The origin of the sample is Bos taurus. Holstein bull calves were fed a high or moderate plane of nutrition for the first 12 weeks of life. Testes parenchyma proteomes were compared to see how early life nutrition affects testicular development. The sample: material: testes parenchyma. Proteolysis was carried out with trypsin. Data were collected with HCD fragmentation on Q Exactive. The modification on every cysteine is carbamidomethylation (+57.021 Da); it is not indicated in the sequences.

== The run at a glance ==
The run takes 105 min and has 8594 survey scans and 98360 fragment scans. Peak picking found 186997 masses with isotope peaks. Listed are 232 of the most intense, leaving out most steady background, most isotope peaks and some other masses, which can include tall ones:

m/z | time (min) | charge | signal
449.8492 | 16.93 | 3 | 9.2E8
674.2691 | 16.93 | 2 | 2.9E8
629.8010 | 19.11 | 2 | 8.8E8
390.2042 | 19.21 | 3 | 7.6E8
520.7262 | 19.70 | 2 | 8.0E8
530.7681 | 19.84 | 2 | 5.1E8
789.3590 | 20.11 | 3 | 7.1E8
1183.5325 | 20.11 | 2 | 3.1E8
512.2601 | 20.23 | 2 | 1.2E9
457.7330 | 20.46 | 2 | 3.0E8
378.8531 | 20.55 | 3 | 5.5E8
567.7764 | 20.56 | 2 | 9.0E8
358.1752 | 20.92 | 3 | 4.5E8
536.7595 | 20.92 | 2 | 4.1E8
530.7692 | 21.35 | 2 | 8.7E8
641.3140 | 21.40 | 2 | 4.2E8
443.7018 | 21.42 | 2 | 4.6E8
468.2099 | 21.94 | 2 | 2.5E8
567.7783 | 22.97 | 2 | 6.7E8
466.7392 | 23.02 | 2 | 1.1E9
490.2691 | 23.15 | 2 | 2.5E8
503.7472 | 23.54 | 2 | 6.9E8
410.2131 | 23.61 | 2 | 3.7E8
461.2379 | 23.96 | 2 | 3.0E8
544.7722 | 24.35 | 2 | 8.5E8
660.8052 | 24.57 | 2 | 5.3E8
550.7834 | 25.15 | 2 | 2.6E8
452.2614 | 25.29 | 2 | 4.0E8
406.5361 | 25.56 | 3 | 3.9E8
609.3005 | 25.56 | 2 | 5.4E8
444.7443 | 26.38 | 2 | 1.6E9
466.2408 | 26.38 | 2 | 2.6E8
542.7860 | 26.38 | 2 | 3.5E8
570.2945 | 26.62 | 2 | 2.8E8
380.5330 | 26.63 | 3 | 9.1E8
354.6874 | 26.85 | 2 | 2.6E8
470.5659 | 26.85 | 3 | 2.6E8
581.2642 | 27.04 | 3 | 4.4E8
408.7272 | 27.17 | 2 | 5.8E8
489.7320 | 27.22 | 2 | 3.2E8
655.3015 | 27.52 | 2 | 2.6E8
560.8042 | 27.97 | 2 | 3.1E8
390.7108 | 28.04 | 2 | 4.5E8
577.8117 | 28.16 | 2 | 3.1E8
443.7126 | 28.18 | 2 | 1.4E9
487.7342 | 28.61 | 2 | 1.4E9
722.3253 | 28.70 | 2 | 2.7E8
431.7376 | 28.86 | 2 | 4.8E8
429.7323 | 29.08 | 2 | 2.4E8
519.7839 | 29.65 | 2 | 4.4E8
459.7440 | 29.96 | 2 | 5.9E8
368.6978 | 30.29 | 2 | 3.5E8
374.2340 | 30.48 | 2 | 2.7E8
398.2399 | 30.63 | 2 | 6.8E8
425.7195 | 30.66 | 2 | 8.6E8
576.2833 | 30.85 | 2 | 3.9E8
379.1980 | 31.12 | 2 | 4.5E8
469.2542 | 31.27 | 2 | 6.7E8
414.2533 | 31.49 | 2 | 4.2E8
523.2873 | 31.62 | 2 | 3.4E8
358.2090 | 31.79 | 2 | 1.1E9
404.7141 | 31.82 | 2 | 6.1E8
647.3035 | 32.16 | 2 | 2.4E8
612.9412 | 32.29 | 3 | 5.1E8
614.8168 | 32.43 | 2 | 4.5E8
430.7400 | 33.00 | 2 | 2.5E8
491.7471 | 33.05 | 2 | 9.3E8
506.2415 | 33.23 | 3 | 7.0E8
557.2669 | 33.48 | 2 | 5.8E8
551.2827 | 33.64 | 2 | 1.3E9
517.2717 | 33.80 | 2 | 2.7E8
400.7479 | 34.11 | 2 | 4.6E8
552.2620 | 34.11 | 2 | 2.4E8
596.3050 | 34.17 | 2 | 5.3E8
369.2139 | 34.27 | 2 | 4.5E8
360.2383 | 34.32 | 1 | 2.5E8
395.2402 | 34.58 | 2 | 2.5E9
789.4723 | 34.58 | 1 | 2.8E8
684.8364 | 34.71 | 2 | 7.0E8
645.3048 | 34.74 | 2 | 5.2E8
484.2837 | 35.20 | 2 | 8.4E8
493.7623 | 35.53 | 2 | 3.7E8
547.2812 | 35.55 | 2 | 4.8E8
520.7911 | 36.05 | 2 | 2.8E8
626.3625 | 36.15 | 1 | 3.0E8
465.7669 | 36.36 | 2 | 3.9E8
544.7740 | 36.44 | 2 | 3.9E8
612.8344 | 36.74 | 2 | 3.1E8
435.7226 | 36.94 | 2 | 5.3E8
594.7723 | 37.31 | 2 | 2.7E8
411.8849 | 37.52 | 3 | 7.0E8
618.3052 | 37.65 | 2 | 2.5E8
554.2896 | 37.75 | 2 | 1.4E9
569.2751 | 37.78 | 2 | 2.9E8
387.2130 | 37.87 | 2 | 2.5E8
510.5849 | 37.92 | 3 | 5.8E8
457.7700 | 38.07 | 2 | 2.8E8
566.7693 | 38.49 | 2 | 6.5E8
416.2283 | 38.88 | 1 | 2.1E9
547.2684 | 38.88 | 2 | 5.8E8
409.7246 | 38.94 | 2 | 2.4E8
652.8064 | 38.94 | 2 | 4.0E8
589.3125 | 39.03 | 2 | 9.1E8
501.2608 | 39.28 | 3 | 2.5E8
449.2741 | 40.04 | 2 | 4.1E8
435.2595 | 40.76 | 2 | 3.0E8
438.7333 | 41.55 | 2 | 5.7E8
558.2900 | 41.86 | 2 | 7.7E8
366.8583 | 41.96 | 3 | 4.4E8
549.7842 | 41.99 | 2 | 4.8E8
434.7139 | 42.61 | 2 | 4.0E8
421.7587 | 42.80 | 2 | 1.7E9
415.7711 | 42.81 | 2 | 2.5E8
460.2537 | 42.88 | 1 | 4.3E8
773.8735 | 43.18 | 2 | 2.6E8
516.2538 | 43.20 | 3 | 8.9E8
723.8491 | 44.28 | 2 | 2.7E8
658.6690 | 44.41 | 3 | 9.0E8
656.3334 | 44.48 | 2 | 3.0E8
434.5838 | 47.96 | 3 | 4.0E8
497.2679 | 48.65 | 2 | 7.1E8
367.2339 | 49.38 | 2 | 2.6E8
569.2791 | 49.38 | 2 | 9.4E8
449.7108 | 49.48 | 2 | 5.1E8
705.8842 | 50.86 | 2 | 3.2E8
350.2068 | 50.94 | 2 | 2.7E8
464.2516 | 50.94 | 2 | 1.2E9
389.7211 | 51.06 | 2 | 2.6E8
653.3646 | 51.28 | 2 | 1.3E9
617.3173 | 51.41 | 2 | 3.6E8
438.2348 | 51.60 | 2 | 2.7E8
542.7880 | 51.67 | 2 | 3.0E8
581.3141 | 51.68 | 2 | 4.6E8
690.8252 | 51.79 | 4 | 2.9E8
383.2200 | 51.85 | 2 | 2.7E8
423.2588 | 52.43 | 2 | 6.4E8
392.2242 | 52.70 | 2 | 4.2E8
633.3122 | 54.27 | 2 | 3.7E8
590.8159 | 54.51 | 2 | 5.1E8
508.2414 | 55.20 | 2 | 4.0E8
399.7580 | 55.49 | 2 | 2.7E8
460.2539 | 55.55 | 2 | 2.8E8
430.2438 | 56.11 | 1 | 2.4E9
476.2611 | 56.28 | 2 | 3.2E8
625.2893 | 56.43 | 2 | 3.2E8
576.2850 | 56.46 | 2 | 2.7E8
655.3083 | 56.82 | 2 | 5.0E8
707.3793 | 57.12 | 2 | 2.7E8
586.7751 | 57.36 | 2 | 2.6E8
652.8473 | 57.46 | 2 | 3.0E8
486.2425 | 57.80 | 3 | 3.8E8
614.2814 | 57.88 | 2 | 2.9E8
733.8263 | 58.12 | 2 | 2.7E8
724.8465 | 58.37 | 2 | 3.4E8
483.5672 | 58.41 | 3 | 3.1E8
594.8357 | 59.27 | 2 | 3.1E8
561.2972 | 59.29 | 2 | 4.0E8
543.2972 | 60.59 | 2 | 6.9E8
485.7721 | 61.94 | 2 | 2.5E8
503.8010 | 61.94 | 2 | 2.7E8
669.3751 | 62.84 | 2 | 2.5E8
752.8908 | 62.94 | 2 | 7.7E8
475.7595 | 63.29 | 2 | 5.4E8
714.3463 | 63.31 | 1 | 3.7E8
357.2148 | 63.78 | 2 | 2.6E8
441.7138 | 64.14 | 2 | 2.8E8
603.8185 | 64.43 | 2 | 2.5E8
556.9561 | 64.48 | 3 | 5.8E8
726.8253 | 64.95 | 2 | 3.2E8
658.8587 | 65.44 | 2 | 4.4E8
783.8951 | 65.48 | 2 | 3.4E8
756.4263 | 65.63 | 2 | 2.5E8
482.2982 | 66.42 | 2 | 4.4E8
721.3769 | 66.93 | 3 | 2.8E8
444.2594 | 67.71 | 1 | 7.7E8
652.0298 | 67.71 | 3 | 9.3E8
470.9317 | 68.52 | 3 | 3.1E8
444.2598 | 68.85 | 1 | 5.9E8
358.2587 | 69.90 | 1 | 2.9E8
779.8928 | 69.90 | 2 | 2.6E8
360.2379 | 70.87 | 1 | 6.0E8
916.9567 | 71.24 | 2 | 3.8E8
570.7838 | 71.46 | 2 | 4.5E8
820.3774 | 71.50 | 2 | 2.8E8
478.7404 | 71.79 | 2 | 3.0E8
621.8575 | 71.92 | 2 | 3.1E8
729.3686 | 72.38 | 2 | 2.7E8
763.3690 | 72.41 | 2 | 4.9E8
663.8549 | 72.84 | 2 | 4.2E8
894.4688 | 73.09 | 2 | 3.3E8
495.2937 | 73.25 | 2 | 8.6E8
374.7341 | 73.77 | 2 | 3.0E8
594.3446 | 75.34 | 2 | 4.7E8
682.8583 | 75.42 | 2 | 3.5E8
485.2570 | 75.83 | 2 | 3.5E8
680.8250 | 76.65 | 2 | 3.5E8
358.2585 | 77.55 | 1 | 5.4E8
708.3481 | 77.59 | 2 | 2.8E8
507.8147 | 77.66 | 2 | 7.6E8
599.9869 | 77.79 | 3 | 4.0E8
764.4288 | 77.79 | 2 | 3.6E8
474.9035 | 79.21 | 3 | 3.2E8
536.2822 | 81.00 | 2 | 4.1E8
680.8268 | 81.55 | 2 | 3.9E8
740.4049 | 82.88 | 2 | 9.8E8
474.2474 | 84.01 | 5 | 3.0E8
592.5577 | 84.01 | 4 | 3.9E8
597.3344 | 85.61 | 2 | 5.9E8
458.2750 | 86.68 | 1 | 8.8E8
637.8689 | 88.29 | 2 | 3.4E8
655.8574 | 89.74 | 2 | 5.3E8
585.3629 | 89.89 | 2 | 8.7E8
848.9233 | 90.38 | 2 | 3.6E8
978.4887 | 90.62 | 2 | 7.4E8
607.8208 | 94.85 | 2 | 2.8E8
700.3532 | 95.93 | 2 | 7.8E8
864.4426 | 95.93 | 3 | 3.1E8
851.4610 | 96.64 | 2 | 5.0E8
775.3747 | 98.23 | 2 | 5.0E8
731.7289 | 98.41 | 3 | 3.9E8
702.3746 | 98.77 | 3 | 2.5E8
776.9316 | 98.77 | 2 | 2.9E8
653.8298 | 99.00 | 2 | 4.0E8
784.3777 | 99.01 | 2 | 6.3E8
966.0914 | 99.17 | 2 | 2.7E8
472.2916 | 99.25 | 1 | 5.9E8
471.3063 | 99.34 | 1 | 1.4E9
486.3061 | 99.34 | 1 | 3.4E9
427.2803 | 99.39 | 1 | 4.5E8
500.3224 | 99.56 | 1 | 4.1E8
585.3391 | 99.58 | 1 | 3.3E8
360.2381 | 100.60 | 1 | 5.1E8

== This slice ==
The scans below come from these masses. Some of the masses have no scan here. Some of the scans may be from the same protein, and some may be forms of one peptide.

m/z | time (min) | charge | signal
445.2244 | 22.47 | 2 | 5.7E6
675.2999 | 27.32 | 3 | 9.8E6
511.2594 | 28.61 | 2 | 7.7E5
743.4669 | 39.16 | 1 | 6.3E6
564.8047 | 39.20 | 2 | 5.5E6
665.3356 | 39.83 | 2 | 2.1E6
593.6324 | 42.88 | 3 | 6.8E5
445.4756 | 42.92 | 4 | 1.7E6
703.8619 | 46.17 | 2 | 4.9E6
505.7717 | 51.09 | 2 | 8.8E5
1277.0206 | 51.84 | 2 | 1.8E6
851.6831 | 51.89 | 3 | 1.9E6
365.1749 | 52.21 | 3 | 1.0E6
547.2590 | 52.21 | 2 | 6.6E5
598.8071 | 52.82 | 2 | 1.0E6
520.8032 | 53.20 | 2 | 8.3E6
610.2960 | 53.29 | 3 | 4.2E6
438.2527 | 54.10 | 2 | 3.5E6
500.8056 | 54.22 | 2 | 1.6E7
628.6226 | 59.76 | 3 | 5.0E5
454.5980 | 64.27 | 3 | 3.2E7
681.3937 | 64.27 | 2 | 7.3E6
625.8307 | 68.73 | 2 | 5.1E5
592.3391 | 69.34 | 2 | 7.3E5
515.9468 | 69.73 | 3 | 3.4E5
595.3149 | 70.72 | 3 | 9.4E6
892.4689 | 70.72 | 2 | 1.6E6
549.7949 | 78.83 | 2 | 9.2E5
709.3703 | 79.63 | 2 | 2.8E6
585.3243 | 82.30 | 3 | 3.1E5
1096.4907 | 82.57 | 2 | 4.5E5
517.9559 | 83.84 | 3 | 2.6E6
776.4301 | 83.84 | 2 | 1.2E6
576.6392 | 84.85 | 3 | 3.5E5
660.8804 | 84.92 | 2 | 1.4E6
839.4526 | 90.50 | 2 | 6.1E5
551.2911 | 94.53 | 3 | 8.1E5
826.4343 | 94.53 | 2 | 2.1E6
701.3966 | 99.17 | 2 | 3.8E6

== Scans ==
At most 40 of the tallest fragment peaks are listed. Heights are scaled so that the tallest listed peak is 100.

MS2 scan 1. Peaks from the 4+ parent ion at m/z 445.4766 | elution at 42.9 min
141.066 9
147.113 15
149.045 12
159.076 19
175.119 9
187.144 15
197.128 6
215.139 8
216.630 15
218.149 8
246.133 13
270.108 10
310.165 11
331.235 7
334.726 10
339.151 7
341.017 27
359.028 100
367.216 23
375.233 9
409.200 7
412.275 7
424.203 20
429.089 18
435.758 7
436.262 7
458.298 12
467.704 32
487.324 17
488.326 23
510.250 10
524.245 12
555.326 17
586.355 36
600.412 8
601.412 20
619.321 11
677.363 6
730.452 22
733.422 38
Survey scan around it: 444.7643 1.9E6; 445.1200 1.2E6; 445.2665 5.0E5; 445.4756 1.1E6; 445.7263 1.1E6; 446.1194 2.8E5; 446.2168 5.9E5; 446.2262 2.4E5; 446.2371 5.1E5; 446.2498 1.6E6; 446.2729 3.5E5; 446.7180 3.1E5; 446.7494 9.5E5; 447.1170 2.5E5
Suggested sequence: VGHSTAHDEIIPM[Oxidation]SIR
Est. probability: 90%
Protein: Malectin (MLEC, A0AAA9TDE9)
Identified fragments: y1 at 175.12, y3 at 375.23, y5 at 619.32, y5++ at 310.17, b9++ at 467.70, b10++ at 524.25, y5-CH4SO at 555.33

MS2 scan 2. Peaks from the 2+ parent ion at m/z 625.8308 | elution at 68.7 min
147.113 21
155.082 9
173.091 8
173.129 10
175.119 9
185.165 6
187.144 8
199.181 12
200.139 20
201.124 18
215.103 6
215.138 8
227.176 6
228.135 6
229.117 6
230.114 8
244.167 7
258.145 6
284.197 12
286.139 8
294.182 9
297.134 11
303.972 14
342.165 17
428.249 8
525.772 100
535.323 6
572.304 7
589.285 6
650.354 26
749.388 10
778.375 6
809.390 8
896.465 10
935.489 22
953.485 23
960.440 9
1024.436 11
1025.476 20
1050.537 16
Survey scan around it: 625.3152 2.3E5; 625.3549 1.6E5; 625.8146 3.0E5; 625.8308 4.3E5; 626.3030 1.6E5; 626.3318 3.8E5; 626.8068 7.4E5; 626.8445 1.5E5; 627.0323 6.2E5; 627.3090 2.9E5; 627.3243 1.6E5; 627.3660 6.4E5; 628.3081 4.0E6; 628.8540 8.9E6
Suggested sequence: ISPGFNNLNFK
Est. probability: 99%
Protein: TLC domain containing 4 (TLCD4, A0AAA9TFT5)
Identified fragments: y1 at 147.11, y2 at 294.18, y6 at 749.39, y7 at 896.47, y8 at 953.49, y9 at 1050.54, y9++ at 525.77, b2 at 201.12, a2 at 173.13, internal-PG at 155.08, internal-NL-CO at 200.14, internal-NL at 228.14

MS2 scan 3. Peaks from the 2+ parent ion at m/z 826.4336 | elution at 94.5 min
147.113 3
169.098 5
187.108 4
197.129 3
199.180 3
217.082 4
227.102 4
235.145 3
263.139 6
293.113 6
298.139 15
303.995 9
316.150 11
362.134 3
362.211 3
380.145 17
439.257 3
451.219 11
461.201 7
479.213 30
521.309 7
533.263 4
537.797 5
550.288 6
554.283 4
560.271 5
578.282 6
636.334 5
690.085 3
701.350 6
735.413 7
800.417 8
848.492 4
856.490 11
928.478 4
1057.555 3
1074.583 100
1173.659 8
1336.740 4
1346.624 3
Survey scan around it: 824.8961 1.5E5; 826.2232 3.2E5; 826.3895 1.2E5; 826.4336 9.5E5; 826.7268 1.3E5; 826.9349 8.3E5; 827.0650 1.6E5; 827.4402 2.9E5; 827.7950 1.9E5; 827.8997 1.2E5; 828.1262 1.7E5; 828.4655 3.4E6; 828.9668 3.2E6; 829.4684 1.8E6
Suggested sequence: VSEYVPEIVDFVQK
Est. probability: 99%
Protein: Cysteine--tRNA ligase, cytoplasmic (CARS1, A4FUC8)
Identified fragments: y1 at 147.11, y4 at 521.31, y5 at 636.33, y6 at 735.41, y7 at 848.49, y9 at 1074.58, y9++ at 537.80, y10 at 1173.66, y11 at 1336.74, b2 at 187.11, b3 at 316.15, b4 at 479.21, b5 at 578.28, y9-NH3 at 1057.56, b2-H2O at 169.10, b3-H2O at 298.14, b4-H2O at 461.20, b5-H2O at 560.27, a4 at 451.22, a5 at 550.29, internal-VP at 197.13, internal-SE at 217.08, internal-PE at 227.10, internal-YV-CO at 235.15, internal-YV at 263.14, internal-EY at 293.11, internal-SEY-H2O at 362.13, internal-SEY at 380.15, internal-VPEI at 439.26, internal-PEIVD at 554.28, internal-PEIVDF at 701.35

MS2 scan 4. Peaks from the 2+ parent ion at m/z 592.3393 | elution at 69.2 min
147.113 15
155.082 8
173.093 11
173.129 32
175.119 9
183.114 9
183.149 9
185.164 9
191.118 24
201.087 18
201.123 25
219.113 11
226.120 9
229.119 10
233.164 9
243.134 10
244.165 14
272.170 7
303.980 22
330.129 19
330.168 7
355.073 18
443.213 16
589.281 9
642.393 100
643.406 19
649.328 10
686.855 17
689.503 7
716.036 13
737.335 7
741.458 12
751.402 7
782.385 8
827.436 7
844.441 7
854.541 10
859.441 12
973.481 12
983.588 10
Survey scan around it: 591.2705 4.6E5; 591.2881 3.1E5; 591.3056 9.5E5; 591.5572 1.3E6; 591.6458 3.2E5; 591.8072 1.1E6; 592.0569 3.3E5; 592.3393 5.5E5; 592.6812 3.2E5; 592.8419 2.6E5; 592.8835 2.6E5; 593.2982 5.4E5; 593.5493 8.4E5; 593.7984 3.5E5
Suggested sequence: AEELVPALVSR
Est. probability: 99%
Protein: tRNA (uracil-5-)-methyltransferase homolog A (TRMT2A, E1BMX2)
Identified fragments: y1 at 175.12, y6 at 642.39, y7 at 741.46, y8 at 854.54, y9 at 983.59, b2 at 201.09, b3 at 330.13, b4 at 443.21, a2 at 173.09

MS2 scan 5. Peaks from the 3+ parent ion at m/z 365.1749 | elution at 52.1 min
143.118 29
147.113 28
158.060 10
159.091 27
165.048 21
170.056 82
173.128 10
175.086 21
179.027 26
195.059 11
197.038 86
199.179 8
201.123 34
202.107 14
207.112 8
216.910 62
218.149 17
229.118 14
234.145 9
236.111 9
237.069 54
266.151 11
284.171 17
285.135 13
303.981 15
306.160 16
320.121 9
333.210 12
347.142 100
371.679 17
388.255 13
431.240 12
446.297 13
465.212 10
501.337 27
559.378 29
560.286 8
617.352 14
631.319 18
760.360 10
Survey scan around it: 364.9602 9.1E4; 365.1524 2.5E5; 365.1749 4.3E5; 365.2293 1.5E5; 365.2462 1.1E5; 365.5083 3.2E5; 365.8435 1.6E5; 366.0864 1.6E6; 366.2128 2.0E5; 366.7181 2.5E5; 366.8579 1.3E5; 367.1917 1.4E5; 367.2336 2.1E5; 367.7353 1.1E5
Suggested sequence: FWEAEFHK
Est. probability: 99%
Protein: Cysteine--tRNA ligase, cytoplasmic (CARS1, A4FUC8)
Identified fragments: y1 at 147.11, y2 at 284.17, y3 at 431.24, y4 at 560.29, y5 at 631.32, y6 at 760.36, y6-H2O++ at 371.68, y7-NH3++ at 465.21, a2 at 306.16, immonium W at 159.09

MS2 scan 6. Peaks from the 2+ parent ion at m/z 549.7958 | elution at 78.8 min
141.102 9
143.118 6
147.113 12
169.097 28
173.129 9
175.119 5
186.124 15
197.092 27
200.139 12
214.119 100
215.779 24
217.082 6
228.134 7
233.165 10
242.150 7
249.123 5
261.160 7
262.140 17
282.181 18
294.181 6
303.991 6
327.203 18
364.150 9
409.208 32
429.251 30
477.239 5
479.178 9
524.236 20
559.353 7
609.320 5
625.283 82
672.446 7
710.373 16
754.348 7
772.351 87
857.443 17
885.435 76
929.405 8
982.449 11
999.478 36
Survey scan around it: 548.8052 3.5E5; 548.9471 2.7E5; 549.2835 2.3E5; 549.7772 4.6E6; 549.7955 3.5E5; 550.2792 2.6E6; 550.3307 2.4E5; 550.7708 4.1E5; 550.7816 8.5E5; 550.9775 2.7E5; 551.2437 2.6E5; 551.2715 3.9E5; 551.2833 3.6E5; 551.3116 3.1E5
Suggested sequence: AGLFTSEVFK
Est. probability: 90%
Protein: tRNA (uracil-5-)-methyltransferase homolog A (TRMT2A, E1BMX2)
Identified fragments: y1 at 147.11, y2 at 294.18, y5 at 609.32, y6 at 710.37, y7 at 857.44, b3 at 242.15

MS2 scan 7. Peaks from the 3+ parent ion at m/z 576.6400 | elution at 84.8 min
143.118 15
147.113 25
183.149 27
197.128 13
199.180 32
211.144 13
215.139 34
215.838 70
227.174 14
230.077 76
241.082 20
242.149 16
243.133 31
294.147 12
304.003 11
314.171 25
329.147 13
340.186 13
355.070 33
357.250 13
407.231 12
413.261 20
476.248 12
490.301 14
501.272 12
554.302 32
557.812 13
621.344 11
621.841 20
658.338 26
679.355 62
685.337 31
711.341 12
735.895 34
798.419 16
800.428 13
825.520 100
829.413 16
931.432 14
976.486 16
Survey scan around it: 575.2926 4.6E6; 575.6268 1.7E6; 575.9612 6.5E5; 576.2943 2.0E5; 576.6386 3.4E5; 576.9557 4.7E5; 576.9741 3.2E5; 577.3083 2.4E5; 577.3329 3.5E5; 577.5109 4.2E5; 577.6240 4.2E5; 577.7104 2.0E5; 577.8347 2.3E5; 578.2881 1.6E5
Suggested sequence: LEAVPLEFGDYHPLK
Est. probability: 99%
Protein: VPS35 endosomal protein-sorting factor-like (VPS35L, A0ABI0NJF3)
Identified fragments: y1 at 147.11, y3 at 357.25, y7 at 829.41, y8 at 976.49, y11++ at 658.34, b2 at 243.13, b3 at 314.17, a2 at 215.14

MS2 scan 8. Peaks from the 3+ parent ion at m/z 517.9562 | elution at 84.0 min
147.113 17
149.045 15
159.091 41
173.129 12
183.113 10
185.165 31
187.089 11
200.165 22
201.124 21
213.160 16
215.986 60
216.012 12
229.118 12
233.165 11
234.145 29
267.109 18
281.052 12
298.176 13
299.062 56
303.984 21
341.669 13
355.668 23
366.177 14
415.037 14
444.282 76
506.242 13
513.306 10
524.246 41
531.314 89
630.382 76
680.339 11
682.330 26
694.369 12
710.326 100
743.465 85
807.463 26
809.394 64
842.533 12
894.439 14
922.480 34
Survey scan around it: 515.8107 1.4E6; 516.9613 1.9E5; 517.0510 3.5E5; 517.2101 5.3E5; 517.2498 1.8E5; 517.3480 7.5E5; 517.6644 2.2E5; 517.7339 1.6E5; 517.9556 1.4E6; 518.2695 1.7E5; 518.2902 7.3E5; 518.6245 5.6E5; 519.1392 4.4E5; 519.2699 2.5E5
Suggested sequence: HEVTGWVLVSPLSK
Est. probability: 99%
Protein: Insulin-like growth factor-binding protein 7 (IGFBP7, F1MPP2)
Identified fragments: y1 at 147.11, y2 at 234.15, y4 at 444.28, y5 at 531.31, y6 at 630.38, y7 at 743.47, y8 at 842.53, b2 at 267.11, b3 at 366.18, b5 at 524.25, b6 at 710.33, b6++ at 355.67, b7 at 809.39, b8 at 922.48, y5-H2O at 513.31, b13-H2O++ at 694.37, a6 at 682.33, internal-VT-CO at 173.13, internal-VT-H2O at 183.11, internal-VL-CO at 185.17, internal-VT at 201.12, internal-VL at 213.16, internal-EV at 229.12, internal-SPL at 298.18, immonium W at 159.09

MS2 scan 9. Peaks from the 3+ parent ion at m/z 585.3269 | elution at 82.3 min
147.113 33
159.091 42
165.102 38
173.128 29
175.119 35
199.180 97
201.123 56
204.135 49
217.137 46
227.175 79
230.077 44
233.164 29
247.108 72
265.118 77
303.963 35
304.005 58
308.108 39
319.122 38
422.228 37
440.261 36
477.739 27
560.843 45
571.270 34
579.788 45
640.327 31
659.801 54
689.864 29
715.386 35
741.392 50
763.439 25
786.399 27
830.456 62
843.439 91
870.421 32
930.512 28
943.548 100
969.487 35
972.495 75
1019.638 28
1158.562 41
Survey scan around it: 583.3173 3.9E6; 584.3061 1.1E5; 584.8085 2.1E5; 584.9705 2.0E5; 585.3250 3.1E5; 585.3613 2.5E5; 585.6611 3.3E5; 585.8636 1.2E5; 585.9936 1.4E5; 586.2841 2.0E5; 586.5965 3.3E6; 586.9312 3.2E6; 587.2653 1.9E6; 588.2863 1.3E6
Suggested sequence: NDLYQTPLHLAVITR
Est. probability: 85%
Not ruled out: another sequence or form (15%)
Protein: Nuclear factor NF-kappa-B p105 subunit (NFKB1, A0AAA9T8S7)
Identified fragments: y1 at 175.12, y9 at 1019.64, y10++ at 560.84, b2 at 230.08

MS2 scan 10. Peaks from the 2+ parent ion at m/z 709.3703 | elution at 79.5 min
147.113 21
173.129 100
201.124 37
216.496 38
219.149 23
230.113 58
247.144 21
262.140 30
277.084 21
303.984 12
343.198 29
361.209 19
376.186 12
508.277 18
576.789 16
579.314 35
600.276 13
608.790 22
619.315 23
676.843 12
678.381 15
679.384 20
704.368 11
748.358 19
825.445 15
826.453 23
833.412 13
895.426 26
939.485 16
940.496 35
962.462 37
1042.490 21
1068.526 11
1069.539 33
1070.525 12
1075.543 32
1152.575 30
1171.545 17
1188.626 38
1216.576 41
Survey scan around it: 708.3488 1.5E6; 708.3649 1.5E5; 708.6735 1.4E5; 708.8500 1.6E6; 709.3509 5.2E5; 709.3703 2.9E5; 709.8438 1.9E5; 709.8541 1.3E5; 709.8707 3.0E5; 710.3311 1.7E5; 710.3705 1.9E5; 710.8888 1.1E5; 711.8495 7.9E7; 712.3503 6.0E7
Suggested sequence: TQLIEEWANSVK
Est. probability: 99%
Protein: Serpin family I member 1 (SERPINI1, E1BCA5)
Identified fragments: y1 at 147.11, y6 at 704.37, y7 at 833.41, y8 at 962.46, y9 at 1075.54, y10 at 1188.63, b2 at 230.11, b3 at 343.20
Apparently also in the isolation window: TVM[Oxidation]ENFVAFVDK, 2+, precursor 708.35. Ions: b2 at 201.12, y2 at 262.14, y3 at 361.21, y4 at 508.28, y5 at 579.31, y6 at 678.38, y7 at 825.45

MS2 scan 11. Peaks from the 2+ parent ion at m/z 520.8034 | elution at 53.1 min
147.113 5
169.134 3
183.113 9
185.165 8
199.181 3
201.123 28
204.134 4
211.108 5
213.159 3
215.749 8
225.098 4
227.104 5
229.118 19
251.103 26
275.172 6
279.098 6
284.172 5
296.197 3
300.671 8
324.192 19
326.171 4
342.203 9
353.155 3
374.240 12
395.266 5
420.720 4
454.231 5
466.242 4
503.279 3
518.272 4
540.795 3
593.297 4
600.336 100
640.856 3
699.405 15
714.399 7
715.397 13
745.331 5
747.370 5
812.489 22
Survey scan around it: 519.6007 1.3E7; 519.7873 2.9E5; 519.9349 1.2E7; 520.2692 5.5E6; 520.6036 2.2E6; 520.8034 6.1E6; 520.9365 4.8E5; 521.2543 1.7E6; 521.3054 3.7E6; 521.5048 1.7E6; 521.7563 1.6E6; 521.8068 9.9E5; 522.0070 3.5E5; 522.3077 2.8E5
Suggested sequence: EVLVPEVGAK
Est. probability: 99%
Protein: Mannosyl-oligosaccharide glucosidase (MOGS, A0A3Q1M9D9)
Identified fragments: y1 at 147.11, y3 at 275.17, y4 at 374.24, y5 at 503.28, y6 at 600.34, y6++ at 300.67, y7 at 699.41, y8 at 812.49, b2 at 229.12, b3 at 342.20, b2-H2O at 211.11, b3-H2O at 324.19, a2 at 201.12, internal-VL-CO at 185.17, internal-VL at 213.16, internal-PE at 227.10, internal-VPE at 326.17, internal-PEVGA at 454.23

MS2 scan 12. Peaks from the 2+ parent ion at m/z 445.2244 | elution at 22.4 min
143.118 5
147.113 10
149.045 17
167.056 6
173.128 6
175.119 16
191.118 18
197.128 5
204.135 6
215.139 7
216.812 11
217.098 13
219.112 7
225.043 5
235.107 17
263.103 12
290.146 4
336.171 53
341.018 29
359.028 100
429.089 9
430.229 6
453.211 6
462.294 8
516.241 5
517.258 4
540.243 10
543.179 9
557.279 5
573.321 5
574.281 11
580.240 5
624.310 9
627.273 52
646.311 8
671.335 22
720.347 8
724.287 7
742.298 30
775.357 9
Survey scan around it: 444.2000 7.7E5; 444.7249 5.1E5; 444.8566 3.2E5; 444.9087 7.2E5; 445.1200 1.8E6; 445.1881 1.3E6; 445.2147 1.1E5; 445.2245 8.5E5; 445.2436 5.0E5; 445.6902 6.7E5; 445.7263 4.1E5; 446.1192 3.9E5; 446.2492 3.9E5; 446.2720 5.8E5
Suggested sequence: FAPGSPEGK
Est. probability: 99%
Protein: Ubiquinol-cytochrome c reductase complex assembly factor 2 (UQCC2, Q3SZ13)
Identified fragments: y1 at 147.11, y2 at 204.14, y4 at 430.23, y5 at 517.26, y6 at 574.28, y7 at 671.34, y7++ at 336.17, b2 at 219.11, b6 at 557.28, a2 at 191.12
Apparently also in the isolation window: FDSSYDR, 2+, precursor 445.19. Ions: y1 at 175.12, b2 at 263.10, y2 at 290.15, y3 at 453.21, y4 at 540.24, y5 at 627.27, y6 at 742.30

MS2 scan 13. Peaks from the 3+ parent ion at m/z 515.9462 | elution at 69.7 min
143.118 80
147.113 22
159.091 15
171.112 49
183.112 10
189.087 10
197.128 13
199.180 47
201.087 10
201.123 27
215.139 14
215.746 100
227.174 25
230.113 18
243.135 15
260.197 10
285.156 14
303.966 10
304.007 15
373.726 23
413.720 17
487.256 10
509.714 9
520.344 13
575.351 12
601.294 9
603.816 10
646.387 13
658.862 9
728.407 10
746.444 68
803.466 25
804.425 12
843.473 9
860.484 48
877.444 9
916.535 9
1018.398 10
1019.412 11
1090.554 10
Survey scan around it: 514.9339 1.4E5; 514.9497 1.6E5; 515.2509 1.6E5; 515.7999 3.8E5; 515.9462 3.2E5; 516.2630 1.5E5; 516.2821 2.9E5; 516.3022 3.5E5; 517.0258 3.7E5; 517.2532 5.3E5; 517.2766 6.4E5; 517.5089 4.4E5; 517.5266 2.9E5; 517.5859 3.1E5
Relative to scan 10, this peptide measures about 128.09 Da heavier. The peaks in common include scan 10's b2 and y1. Shifted by that mass: scan 10's y8 to 1090.55 (y9 here).
Suggested sequence: TQLIEEWANSVKK
Est. probability: 90%
Protein: Serpin family I member 1 (SERPINI1, E1BCA5)
Identified fragments: y1 at 147.11, y5 at 575.35, y6 at 646.39, y9 at 1090.55, y11++ at 658.86, b2 at 230.11, immonium W at 159.09

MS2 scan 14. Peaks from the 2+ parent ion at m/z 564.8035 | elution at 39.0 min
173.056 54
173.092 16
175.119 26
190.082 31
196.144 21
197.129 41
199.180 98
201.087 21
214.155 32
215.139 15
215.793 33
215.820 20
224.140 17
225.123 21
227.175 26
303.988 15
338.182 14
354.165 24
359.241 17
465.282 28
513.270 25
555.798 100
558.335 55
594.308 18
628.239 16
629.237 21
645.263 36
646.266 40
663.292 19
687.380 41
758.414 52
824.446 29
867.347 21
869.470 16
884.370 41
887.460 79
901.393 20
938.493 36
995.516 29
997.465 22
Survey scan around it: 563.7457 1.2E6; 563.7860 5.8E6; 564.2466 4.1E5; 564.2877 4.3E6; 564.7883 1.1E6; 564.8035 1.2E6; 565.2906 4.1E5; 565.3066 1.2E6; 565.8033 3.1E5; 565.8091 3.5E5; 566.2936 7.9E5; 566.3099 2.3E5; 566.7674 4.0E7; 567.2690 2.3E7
Suggested sequence: QLEAEAQALR
Est. probability: 99%
Protein: Pre-B-cell leukemia transcription factor-interacting protein 1 (PBXIP1, A6QLY7)
Identified fragments: y1 at 175.12, y3 at 359.24, y5 at 558.34, y6 at 687.38, y7 at 758.41, y8 at 887.46, b2-H2O at 224.14, b2-NH3 at 225.12, b3-NH3 at 354.17, a2 at 214.16, prec-H2O++ at 555.80

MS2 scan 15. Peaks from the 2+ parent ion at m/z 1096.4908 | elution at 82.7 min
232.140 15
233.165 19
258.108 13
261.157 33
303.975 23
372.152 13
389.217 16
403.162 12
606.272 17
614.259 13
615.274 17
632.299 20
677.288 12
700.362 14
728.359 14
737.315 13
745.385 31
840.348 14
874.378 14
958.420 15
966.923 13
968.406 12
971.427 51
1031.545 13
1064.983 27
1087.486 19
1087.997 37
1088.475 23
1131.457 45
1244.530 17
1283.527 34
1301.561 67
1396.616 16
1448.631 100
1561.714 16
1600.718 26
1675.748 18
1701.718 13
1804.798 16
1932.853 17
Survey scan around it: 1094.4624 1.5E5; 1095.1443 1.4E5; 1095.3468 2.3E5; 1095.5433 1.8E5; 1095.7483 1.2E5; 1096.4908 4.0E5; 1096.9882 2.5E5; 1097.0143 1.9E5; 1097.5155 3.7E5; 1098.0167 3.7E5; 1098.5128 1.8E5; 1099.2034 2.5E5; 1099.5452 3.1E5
Suggested sequence: QYQATGFLWEQYSDQDGR
Est. probability: 90%
Protein: Mannosyl-oligosaccharide glucosidase (MOGS, A0A3Q1M9D9)
Identified fragments: y2 at 232.14, y6 at 677.29, y7 at 840.35, y8 at 968.41, y10 at 1283.53, y11 at 1396.62, y13 at 1600.72, b3-NH3 at 403.16, prec-H2O++ at 1087.49, prec-H2O++ isotope at 1088.00

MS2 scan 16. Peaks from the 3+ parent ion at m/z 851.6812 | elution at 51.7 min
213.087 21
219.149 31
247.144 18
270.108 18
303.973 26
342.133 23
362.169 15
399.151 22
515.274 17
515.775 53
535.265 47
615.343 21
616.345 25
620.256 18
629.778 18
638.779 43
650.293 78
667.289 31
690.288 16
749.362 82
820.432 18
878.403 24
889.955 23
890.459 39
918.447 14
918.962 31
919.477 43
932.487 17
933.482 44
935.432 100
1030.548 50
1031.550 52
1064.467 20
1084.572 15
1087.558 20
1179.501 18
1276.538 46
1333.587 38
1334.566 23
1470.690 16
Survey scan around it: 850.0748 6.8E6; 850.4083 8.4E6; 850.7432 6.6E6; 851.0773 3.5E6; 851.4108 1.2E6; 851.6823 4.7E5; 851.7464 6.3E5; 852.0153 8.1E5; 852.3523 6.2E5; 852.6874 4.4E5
Suggested sequence: FVDEEDGGDGQAGPDEGEVDSCLR
Est. probability: 99%
Protein: Actin-related protein 2/3 complex subunit 5 (ARPC5, Q3SYX9)
Identified fragments: y4 at 535.27, y5 at 650.29, y6 at 749.36, y7 at 878.40, y8 at 935.43, y9 at 1064.47, y10 at 1179.50, y11 at 1276.54, y11++ at 638.78, y12++ at 667.29, b2 at 247.14, b3 at 362.17, b5 at 620.26, y11-H2O++ at 629.78, a2 at 219.15, internal-PD at 213.09, internal-GPD at 270.11, internal-GPDE at 399.15

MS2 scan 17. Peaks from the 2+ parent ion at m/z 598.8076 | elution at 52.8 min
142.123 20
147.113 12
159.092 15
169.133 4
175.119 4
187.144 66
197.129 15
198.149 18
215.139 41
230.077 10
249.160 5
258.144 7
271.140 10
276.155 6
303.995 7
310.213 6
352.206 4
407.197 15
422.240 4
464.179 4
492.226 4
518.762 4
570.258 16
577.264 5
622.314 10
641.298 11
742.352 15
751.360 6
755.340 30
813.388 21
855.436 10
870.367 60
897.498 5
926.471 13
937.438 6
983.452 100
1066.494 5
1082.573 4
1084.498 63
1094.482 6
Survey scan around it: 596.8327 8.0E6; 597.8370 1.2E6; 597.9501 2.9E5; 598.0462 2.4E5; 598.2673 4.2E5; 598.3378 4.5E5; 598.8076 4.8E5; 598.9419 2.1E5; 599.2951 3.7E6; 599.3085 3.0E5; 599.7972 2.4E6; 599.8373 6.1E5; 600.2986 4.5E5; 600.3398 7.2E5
Suggested sequence: AAQLAFEYQR
Est. probability: 90%
Protein: 2-oxoadipate dehydrogenase complex component E1 (DHTKD1, A0A3Q1M6S6)
Identified fragments: y1 at 175.12, y5 at 742.35, y6 at 813.39, y6++ at 407.20, y7 at 926.47, b3 at 271.14, y8-H2O++ at 518.76
Apparently also in the isolation window: EEWEAEFQK, 2+, precursor 598.27. Ions: y1 at 147.11, y3 at 422.24, y5 at 622.31, y6 at 751.36, y7 at 937.44

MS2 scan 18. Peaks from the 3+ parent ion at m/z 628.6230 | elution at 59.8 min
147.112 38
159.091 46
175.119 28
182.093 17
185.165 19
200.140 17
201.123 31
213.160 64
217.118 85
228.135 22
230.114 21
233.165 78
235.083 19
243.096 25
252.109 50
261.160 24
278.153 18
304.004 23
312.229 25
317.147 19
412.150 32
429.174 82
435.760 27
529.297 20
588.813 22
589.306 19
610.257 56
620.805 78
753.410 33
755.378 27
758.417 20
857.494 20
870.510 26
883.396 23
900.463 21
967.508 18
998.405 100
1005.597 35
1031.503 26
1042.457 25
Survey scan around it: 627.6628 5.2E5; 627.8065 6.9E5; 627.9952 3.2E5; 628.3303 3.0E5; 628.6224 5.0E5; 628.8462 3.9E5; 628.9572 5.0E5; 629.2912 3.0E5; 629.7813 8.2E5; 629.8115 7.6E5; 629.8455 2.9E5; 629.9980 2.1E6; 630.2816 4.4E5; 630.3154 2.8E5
Suggested sequence: DLSHM[Oxidation]VTAEESQYVMK
Est. probability: 60%
Not ruled out: another sequence or form (40%)
Protein: Serpin family I member 1 (SERPINI1, E1BCA5), if the peptide is right
Identified fragments: y1 at 147.11, y2 at 278.15, y6 at 755.38, a2 at 201.12

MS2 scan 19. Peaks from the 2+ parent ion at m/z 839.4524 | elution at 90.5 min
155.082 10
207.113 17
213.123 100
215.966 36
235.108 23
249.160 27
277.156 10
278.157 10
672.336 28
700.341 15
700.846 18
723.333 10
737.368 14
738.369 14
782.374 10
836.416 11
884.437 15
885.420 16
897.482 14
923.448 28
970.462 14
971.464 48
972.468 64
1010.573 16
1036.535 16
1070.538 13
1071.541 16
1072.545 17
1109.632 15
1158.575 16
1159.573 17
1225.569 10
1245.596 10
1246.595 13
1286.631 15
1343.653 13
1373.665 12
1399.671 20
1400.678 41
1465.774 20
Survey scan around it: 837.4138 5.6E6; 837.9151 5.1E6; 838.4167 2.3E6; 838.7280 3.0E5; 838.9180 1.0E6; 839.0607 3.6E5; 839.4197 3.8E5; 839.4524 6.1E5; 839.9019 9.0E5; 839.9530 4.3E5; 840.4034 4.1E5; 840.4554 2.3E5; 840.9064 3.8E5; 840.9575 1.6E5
Suggested sequence: LHLEYLQLVQNGGPP
Est. probability: 90%
Protein: Cysteine--tRNA ligase, cytoplasmic (CARS1, A4FUC8)
Identified fragments: y2 at 213.12, b7 at 897.48, b8 at 1010.57, b9 at 1109.63, b13 at 1465.77

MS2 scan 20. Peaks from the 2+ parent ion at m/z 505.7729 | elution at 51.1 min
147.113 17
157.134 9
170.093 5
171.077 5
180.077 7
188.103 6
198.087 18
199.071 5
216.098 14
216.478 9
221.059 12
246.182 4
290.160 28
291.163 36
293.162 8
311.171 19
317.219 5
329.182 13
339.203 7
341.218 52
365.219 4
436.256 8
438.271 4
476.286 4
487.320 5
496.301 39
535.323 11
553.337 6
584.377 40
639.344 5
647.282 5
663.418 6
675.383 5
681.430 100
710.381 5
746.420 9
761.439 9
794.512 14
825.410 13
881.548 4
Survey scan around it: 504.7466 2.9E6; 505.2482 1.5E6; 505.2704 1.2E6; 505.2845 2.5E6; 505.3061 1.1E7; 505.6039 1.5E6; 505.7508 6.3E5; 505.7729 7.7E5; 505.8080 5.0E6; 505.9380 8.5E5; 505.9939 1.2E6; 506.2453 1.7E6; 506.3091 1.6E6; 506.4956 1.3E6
Suggested sequence: ALDAYLSTR picked at isotope +1
Est. probability: 85%
Not ruled out: another sequence or form (15%)
Protein: Cysteine--tRNA ligase, cytoplasmic (CARS1, A4FUC8)
Identified fragments: y4 at 476.29, y5 at 639.34, y6 at 710.38, y7 at 825.41, y5-H2O++ at 311.17, a2 at 157.13

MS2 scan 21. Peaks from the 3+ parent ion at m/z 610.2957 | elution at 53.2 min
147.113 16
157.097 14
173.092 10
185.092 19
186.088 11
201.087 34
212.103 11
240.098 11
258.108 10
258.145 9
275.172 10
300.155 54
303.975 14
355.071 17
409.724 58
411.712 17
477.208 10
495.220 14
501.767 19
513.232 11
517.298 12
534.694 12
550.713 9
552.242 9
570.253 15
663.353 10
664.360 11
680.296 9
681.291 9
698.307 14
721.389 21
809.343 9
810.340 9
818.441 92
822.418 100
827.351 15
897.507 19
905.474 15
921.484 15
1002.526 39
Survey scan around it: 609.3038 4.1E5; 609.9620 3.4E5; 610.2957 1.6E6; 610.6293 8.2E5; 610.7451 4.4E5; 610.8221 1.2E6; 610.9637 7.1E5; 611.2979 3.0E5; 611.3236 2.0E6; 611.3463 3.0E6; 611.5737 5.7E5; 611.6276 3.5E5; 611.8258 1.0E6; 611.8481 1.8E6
Suggested sequence: EQGPTGQEPSPGFLEQK
Est. probability: 99%
Protein: Pre-B-cell leukemia transcription factor-interacting protein 1 (PBXIP1, A6QLY7)
Identified fragments: y1 at 147.11, y2 at 275.17, y4 at 517.30, y6 at 721.39, y7 at 818.44, y7++ at 409.72, y8 at 905.47, y9 at 1002.53, y9++ at 501.77, b2 at 258.11, b5 at 513.23, b6 at 570.25, b7 at 698.31, b8 at 827.35, y2-NH3 at 258.15, b2-H2O at 240.10, b5-H2O at 495.22, b6-H2O at 552.24, b7-H2O at 680.30, b7-NH3 at 681.29, b8-H2O at 809.34, internal-PS-CO at 157.10, internal-PS at 185.09, internal-QG at 186.09, b8-H2O isotope at 810.34

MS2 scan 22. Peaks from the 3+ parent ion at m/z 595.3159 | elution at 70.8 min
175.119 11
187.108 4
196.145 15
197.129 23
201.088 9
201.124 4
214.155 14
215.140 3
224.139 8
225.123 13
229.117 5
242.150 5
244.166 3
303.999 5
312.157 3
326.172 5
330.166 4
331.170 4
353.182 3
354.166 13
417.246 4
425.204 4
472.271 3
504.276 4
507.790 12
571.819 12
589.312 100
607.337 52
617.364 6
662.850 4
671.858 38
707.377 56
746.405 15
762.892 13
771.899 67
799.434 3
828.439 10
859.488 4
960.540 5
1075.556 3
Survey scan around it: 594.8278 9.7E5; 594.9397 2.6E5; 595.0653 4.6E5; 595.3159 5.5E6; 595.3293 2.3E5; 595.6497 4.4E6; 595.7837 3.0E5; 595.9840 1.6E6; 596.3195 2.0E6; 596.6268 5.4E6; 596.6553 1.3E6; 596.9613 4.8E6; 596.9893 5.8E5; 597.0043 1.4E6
Suggested sequence: QLEAEAQALRQELER
Est. probability: 99%
Protein: Pre-B-cell leukemia transcription factor-interacting protein 1 (PBXIP1, A6QLY7)
Identified fragments: y1 at 175.12, y3 at 417.25, y7++ at 472.27, y8++ at 507.79, y9++ at 571.82, y10++ at 607.34, y11++ at 671.86, y12++ at 707.38, y13++ at 771.90, y14++ at 828.44, b2 at 242.15, y11-H2O++ at 662.85, y13-H2O++ at 762.89, b2-H2O at 224.14, b2-NH3 at 225.12, b3-H2O at 353.18, b3-NH3 at 354.17, b4-NH3 at 425.20, a2 at 214.16, prec-H2O+++ at 589.31, internal-EA at 201.09
Apparently also in the isolation window: IDTIEIITDR, 2+, precursor 594.83. Ions: b2 at 229.12, b3 at 330.17, y4 at 504.28, y5 at 617.36, y6 at 746.41, y7 at 859.49, y8 at 960.54

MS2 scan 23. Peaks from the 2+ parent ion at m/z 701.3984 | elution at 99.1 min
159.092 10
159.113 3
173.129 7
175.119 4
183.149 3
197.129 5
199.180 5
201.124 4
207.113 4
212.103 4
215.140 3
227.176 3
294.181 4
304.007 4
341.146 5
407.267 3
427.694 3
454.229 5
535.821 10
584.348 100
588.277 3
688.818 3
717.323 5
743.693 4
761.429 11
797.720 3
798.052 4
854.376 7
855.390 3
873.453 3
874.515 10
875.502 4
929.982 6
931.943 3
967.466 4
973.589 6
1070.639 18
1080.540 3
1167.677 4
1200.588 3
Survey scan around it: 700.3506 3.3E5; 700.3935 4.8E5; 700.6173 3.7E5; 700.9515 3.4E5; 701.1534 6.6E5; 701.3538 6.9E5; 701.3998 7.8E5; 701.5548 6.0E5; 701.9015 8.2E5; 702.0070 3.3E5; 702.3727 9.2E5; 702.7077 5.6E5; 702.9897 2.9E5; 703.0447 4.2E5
Suggested sequence: FSPPVISVTWLR
Est. probability: 99%
Protein: Major histocompatibility complex, class II, DR alpha (BOLA-DRA, F6QPB9)
Identified fragments: y1 at 175.12, y6 at 761.43, y7 at 874.52, y8 at 973.59, y9 at 1070.64, y9++ at 535.82, y10 at 1167.68, y10++ at 584.35, a2 at 207.11, internal-IS-CO at 173.13, internal-PV at 197.13, internal-IS at 201.12, internal-PPV at 294.18, internal-PPVI at 407.27, immonium W at 159.09

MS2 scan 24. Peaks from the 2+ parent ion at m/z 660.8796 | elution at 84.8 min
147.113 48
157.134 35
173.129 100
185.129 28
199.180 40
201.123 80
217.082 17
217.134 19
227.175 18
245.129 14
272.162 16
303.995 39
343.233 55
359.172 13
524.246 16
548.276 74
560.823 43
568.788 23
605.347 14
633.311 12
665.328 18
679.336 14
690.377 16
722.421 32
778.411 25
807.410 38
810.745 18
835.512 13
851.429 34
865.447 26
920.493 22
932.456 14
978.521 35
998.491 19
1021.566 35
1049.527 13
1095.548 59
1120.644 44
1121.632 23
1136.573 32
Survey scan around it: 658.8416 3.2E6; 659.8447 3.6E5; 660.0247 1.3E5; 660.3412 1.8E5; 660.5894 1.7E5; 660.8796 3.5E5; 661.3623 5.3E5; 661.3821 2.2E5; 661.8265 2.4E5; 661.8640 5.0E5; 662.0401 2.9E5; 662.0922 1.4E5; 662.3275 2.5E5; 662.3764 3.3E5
Suggested sequence: TVVDALHEIPVK
Est. probability: 99%
Protein: Insulin-like growth factor-binding protein 7 (IGFBP7, F1MPP2)
Identified fragments: y1 at 147.11, y3 at 343.23, y6 at 722.42, y7 at 835.51, y9 at 1021.57, y10 at 1120.64, y10++ at 560.82, b2 at 201.12, b8 at 865.45, b9 at 978.52, a2 at 173.13, internal-AL-CO at 157.13, internal-AL at 185.13

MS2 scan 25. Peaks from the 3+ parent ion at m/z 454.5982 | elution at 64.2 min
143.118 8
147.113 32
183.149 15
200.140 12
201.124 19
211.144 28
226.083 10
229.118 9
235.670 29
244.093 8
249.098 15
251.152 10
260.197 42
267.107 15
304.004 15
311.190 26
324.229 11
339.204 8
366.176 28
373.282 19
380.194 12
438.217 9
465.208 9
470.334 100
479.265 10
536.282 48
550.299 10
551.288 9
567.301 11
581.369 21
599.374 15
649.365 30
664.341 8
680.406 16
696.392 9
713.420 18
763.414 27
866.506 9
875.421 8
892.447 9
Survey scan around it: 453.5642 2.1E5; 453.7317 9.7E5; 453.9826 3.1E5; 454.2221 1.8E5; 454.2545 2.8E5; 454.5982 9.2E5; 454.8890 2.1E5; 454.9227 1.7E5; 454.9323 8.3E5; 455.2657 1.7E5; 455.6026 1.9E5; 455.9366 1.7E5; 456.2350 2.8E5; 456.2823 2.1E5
Suggested sequence: VEHLGLNEPLLK
Est. probability: 99%
Protein: Major histocompatibility complex, class II, DR alpha (BOLA-DRA, F6QPB9)
Identified fragments: y1 at 147.11, y2 at 260.20, y3 at 373.28, y4 at 470.33, y4++ at 235.67, y5 at 599.37, y6 at 713.42, b2 at 229.12, b3 at 366.18, b4 at 479.27, b5 at 536.28, b6 at 649.37, b7 at 763.41, b8 at 892.45, y5-H2O at 581.37, y6-NH3 at 696.39, y8-NH3 at 866.51, b8-NH3 at 875.42, b8-NH3++ at 438.22, a2 at 201.12, internal-PL-CO at 183.15, internal-PL at 211.14, internal-NE-H2O at 226.08, internal-NE at 244.09, internal-EH-H2O at 249.10, internal-HL at 251.15, internal-EH at 267.11, internal-PLL at 324.23, internal-EHL at 380.19

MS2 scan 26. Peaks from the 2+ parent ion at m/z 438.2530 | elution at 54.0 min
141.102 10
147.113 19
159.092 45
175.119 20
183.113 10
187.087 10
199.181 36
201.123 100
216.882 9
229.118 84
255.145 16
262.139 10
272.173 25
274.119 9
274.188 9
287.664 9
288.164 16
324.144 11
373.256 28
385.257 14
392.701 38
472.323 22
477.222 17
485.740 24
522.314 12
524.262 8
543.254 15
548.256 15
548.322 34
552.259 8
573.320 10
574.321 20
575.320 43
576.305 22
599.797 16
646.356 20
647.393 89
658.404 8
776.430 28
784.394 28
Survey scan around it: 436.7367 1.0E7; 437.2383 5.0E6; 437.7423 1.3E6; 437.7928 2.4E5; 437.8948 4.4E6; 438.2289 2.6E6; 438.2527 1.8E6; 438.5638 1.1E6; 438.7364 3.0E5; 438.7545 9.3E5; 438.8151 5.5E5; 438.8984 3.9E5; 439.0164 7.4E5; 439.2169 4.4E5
Suggested sequence: VEVYLPR
Est. probability: 95%
Protein: Serpin family I member 1 (SERPINI1, E1BCA5)
Identified fragments: y1 at 175.12, y2 at 272.17, y3 at 385.26, y4 at 548.32, y5 at 647.39, y6 at 776.43, b2 at 229.12, y2-NH3 at 255.15, a2 at 201.12

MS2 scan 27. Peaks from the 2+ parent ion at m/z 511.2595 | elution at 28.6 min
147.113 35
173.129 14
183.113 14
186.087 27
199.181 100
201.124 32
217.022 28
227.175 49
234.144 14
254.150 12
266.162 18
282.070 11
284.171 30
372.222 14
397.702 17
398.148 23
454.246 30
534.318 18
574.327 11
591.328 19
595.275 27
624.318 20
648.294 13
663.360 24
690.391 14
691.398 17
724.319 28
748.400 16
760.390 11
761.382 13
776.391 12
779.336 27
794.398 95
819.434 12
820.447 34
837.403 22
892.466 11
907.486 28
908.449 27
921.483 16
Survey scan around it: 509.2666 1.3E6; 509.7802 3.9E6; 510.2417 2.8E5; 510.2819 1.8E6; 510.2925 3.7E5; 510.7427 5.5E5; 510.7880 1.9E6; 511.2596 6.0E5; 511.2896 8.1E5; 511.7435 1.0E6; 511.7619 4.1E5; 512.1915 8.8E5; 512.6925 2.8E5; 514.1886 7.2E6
Suggested sequence: ICNYVGPAK
Est. probability: 75%
Not ruled out: another sequence or form (25%)
Protein: Nuclear factor NF-kappa-B p105 subunit (NFKB1, A0AAA9T8S7), if the peptide is right
Identified fragments: y1 at 147.11, y4 at 372.22, y7 at 748.40, y2-NH3 at 201.12

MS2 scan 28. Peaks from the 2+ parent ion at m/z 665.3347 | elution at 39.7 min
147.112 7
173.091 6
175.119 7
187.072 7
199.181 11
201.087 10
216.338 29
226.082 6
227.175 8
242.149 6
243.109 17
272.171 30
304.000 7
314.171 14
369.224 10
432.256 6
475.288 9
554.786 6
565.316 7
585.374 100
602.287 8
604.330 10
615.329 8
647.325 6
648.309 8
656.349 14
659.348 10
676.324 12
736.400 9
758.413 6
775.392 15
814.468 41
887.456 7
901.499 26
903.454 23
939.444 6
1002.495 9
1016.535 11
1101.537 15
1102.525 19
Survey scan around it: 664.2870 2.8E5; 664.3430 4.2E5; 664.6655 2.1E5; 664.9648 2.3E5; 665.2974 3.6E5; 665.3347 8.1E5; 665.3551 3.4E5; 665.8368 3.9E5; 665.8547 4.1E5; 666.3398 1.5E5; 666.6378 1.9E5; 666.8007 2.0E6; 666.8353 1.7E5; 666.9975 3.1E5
Suggested sequence: GENQSPIELNTK
Est. probability: 99%
Protein: Carbonic anhydrase 3 (CA3, Q3SZX4)
Identified fragments: y1 at 147.11, y4 at 475.29, y5 at 604.33, y7 at 814.47, y8 at 901.50, b2 at 187.07

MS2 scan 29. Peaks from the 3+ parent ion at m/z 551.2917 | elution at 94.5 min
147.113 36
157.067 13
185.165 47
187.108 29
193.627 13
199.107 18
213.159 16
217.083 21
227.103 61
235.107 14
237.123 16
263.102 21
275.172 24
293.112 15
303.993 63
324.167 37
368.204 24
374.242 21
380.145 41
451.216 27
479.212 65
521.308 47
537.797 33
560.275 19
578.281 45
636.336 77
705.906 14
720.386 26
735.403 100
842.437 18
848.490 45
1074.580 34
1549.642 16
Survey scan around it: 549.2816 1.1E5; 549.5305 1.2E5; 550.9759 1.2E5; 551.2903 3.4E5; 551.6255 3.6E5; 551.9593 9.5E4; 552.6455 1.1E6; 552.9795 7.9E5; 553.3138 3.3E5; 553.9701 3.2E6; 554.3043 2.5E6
Same neutral mass as scan 3, at another charge and at about the same time. The peaks in common include scan 3's b5, y1, y4, y5, y6, y7, y9 and y9++.
Suggested sequence: VSEYVPEIVDFVQK
Est. probability: 99%
Protein: Cysteine--tRNA ligase, cytoplasmic (CARS1, A4FUC8)
Identified fragments: y1 at 147.11, y2 at 275.17, y3 at 374.24, y4 at 521.31, y5 at 636.34, y6 at 735.40, y6++ at 368.20, y7 at 848.49, y9 at 1074.58, y9++ at 537.80, b2 at 187.11, b4 at 479.21, b5 at 578.28, b5-H2O at 560.28, a4 at 451.22, internal-IV-CO at 185.17, internal-PE-CO at 199.11, internal-IV at 213.16, internal-SE at 217.08, internal-PE at 227.10, internal-DF-CO at 235.11, internal-DF at 263.10, internal-EY at 293.11, internal-SEY at 380.15

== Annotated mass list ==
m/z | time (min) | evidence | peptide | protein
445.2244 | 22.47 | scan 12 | FAPGSPEGK | UQCC2
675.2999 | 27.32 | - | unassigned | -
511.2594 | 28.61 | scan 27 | ICNYVGPAK (uncertain) | NFKB1, if the peptide is right
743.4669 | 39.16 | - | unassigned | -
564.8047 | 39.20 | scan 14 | QLEAEAQALR | PBXIP1
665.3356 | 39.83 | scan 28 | GENQSPIELNTK | CA3
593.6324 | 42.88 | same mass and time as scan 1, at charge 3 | VGHSTAHDEIIPM[Oxidation]SIR | MLEC
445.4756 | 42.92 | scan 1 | VGHSTAHDEIIPM[Oxidation]SIR | MLEC
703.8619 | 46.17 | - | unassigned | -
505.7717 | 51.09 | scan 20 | ALDAYLSTR picked at isotope +1 | CARS1
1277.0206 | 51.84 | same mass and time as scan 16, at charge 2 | FVDEEDGGDGQAGPDEGEVDSCLR | ARPC5
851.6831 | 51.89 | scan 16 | FVDEEDGGDGQAGPDEGEVDSCLR | ARPC5
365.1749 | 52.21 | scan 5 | FWEAEFHK | CARS1
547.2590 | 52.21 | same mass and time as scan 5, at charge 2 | FWEAEFHK | CARS1
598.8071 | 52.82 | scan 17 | AAQLAFEYQR | DHTKD1
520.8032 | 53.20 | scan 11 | EVLVPEVGAK | MOGS
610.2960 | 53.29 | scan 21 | EQGPTGQEPSPGFLEQK | PBXIP1
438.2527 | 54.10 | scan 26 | VEVYLPR | SERPINI1
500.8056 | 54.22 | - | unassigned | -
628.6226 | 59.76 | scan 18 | DLSHM[Oxidation]VTAEESQYVMK (uncertain) | SERPINI1, if the peptide is right
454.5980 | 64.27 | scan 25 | VEHLGLNEPLLK | BOLA-DRA
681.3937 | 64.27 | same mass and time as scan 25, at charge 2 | VEHLGLNEPLLK | BOLA-DRA
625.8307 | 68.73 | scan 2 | ISPGFNNLNFK | TLCD4
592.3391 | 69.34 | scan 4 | AEELVPALVSR | TRMT2A
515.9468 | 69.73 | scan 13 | TQLIEEWANSVKK | SERPINI1
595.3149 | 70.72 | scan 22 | QLEAEAQALRQELER | PBXIP1
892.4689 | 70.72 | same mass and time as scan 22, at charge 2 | QLEAEAQALRQELER | PBXIP1
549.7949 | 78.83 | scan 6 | AGLFTSEVFK | TRMT2A
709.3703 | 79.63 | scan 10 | TQLIEEWANSVK | SERPINI1
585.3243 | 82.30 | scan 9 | NDLYQTPLHLAVITR | NFKB1
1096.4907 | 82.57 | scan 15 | QYQATGFLWEQYSDQDGR | MOGS
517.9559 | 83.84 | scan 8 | HEVTGWVLVSPLSK | IGFBP7
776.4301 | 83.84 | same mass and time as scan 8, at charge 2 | HEVTGWVLVSPLSK | IGFBP7
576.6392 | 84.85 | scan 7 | LEAVPLEFGDYHPLK | VPS35L
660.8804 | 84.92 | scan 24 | TVVDALHEIPVK | IGFBP7
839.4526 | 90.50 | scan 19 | LHLEYLQLVQNGGPP | CARS1
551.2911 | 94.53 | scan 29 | VSEYVPEIVDFVQK | CARS1
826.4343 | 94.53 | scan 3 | VSEYVPEIVDFVQK | CARS1
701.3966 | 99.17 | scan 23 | FSPPVISVTWLR | BOLA-DRA

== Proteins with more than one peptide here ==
- Scans 3, 5, 19, 20 and 29: 4 peptides of Cysteine--tRNA ligase, cytoplasmic (CARS1, A4FUC8). These scans cover residues 27-35, 302-309, 325-338 and 818-832 of its 832 residues.
- Scans 4 and 6: 2 peptides of tRNA (uracil-5-)-methyltransferase homolog A (TRMT2A, E1BMX2). These scans cover residues 90-99 and 517-527 of its 653 residues.
- Scans 8 and 24: 2 peptides of Insulin-like growth factor-binding protein 7 (IGFBP7, F1MPP2). These scans cover residues 227-240 and 264-275 of its 282 residues.
- Scans 10, 13 and 26: 3 peptides of Serpin family I member 1 (SERPINI1, E1BCA5). These scans cover residues 273-285 and 288-294 of its 410 residues. Scan 18 may belong here too.
- Scans 11 and 15: 2 peptides of Mannosyl-oligosaccharide glucosidase (MOGS, A0A3Q1M9D9). These scans cover residues 215-224 and 800-817 of its 839 residues.
- Scans 14, 21 and 22: 3 peptides of Pre-B-cell leukemia transcription factor-interacting protein 1 (PBXIP1, A6QLY7). These scans cover residues 371-387 and 389-403 of its 727 residues.
- Scans 23 and 25: 2 peptides of Major histocompatibility complex, class II, DR alpha (BOLA-DRA, F6QPB9). These scans cover residues 154-165 and 207-218 of its 271 residues.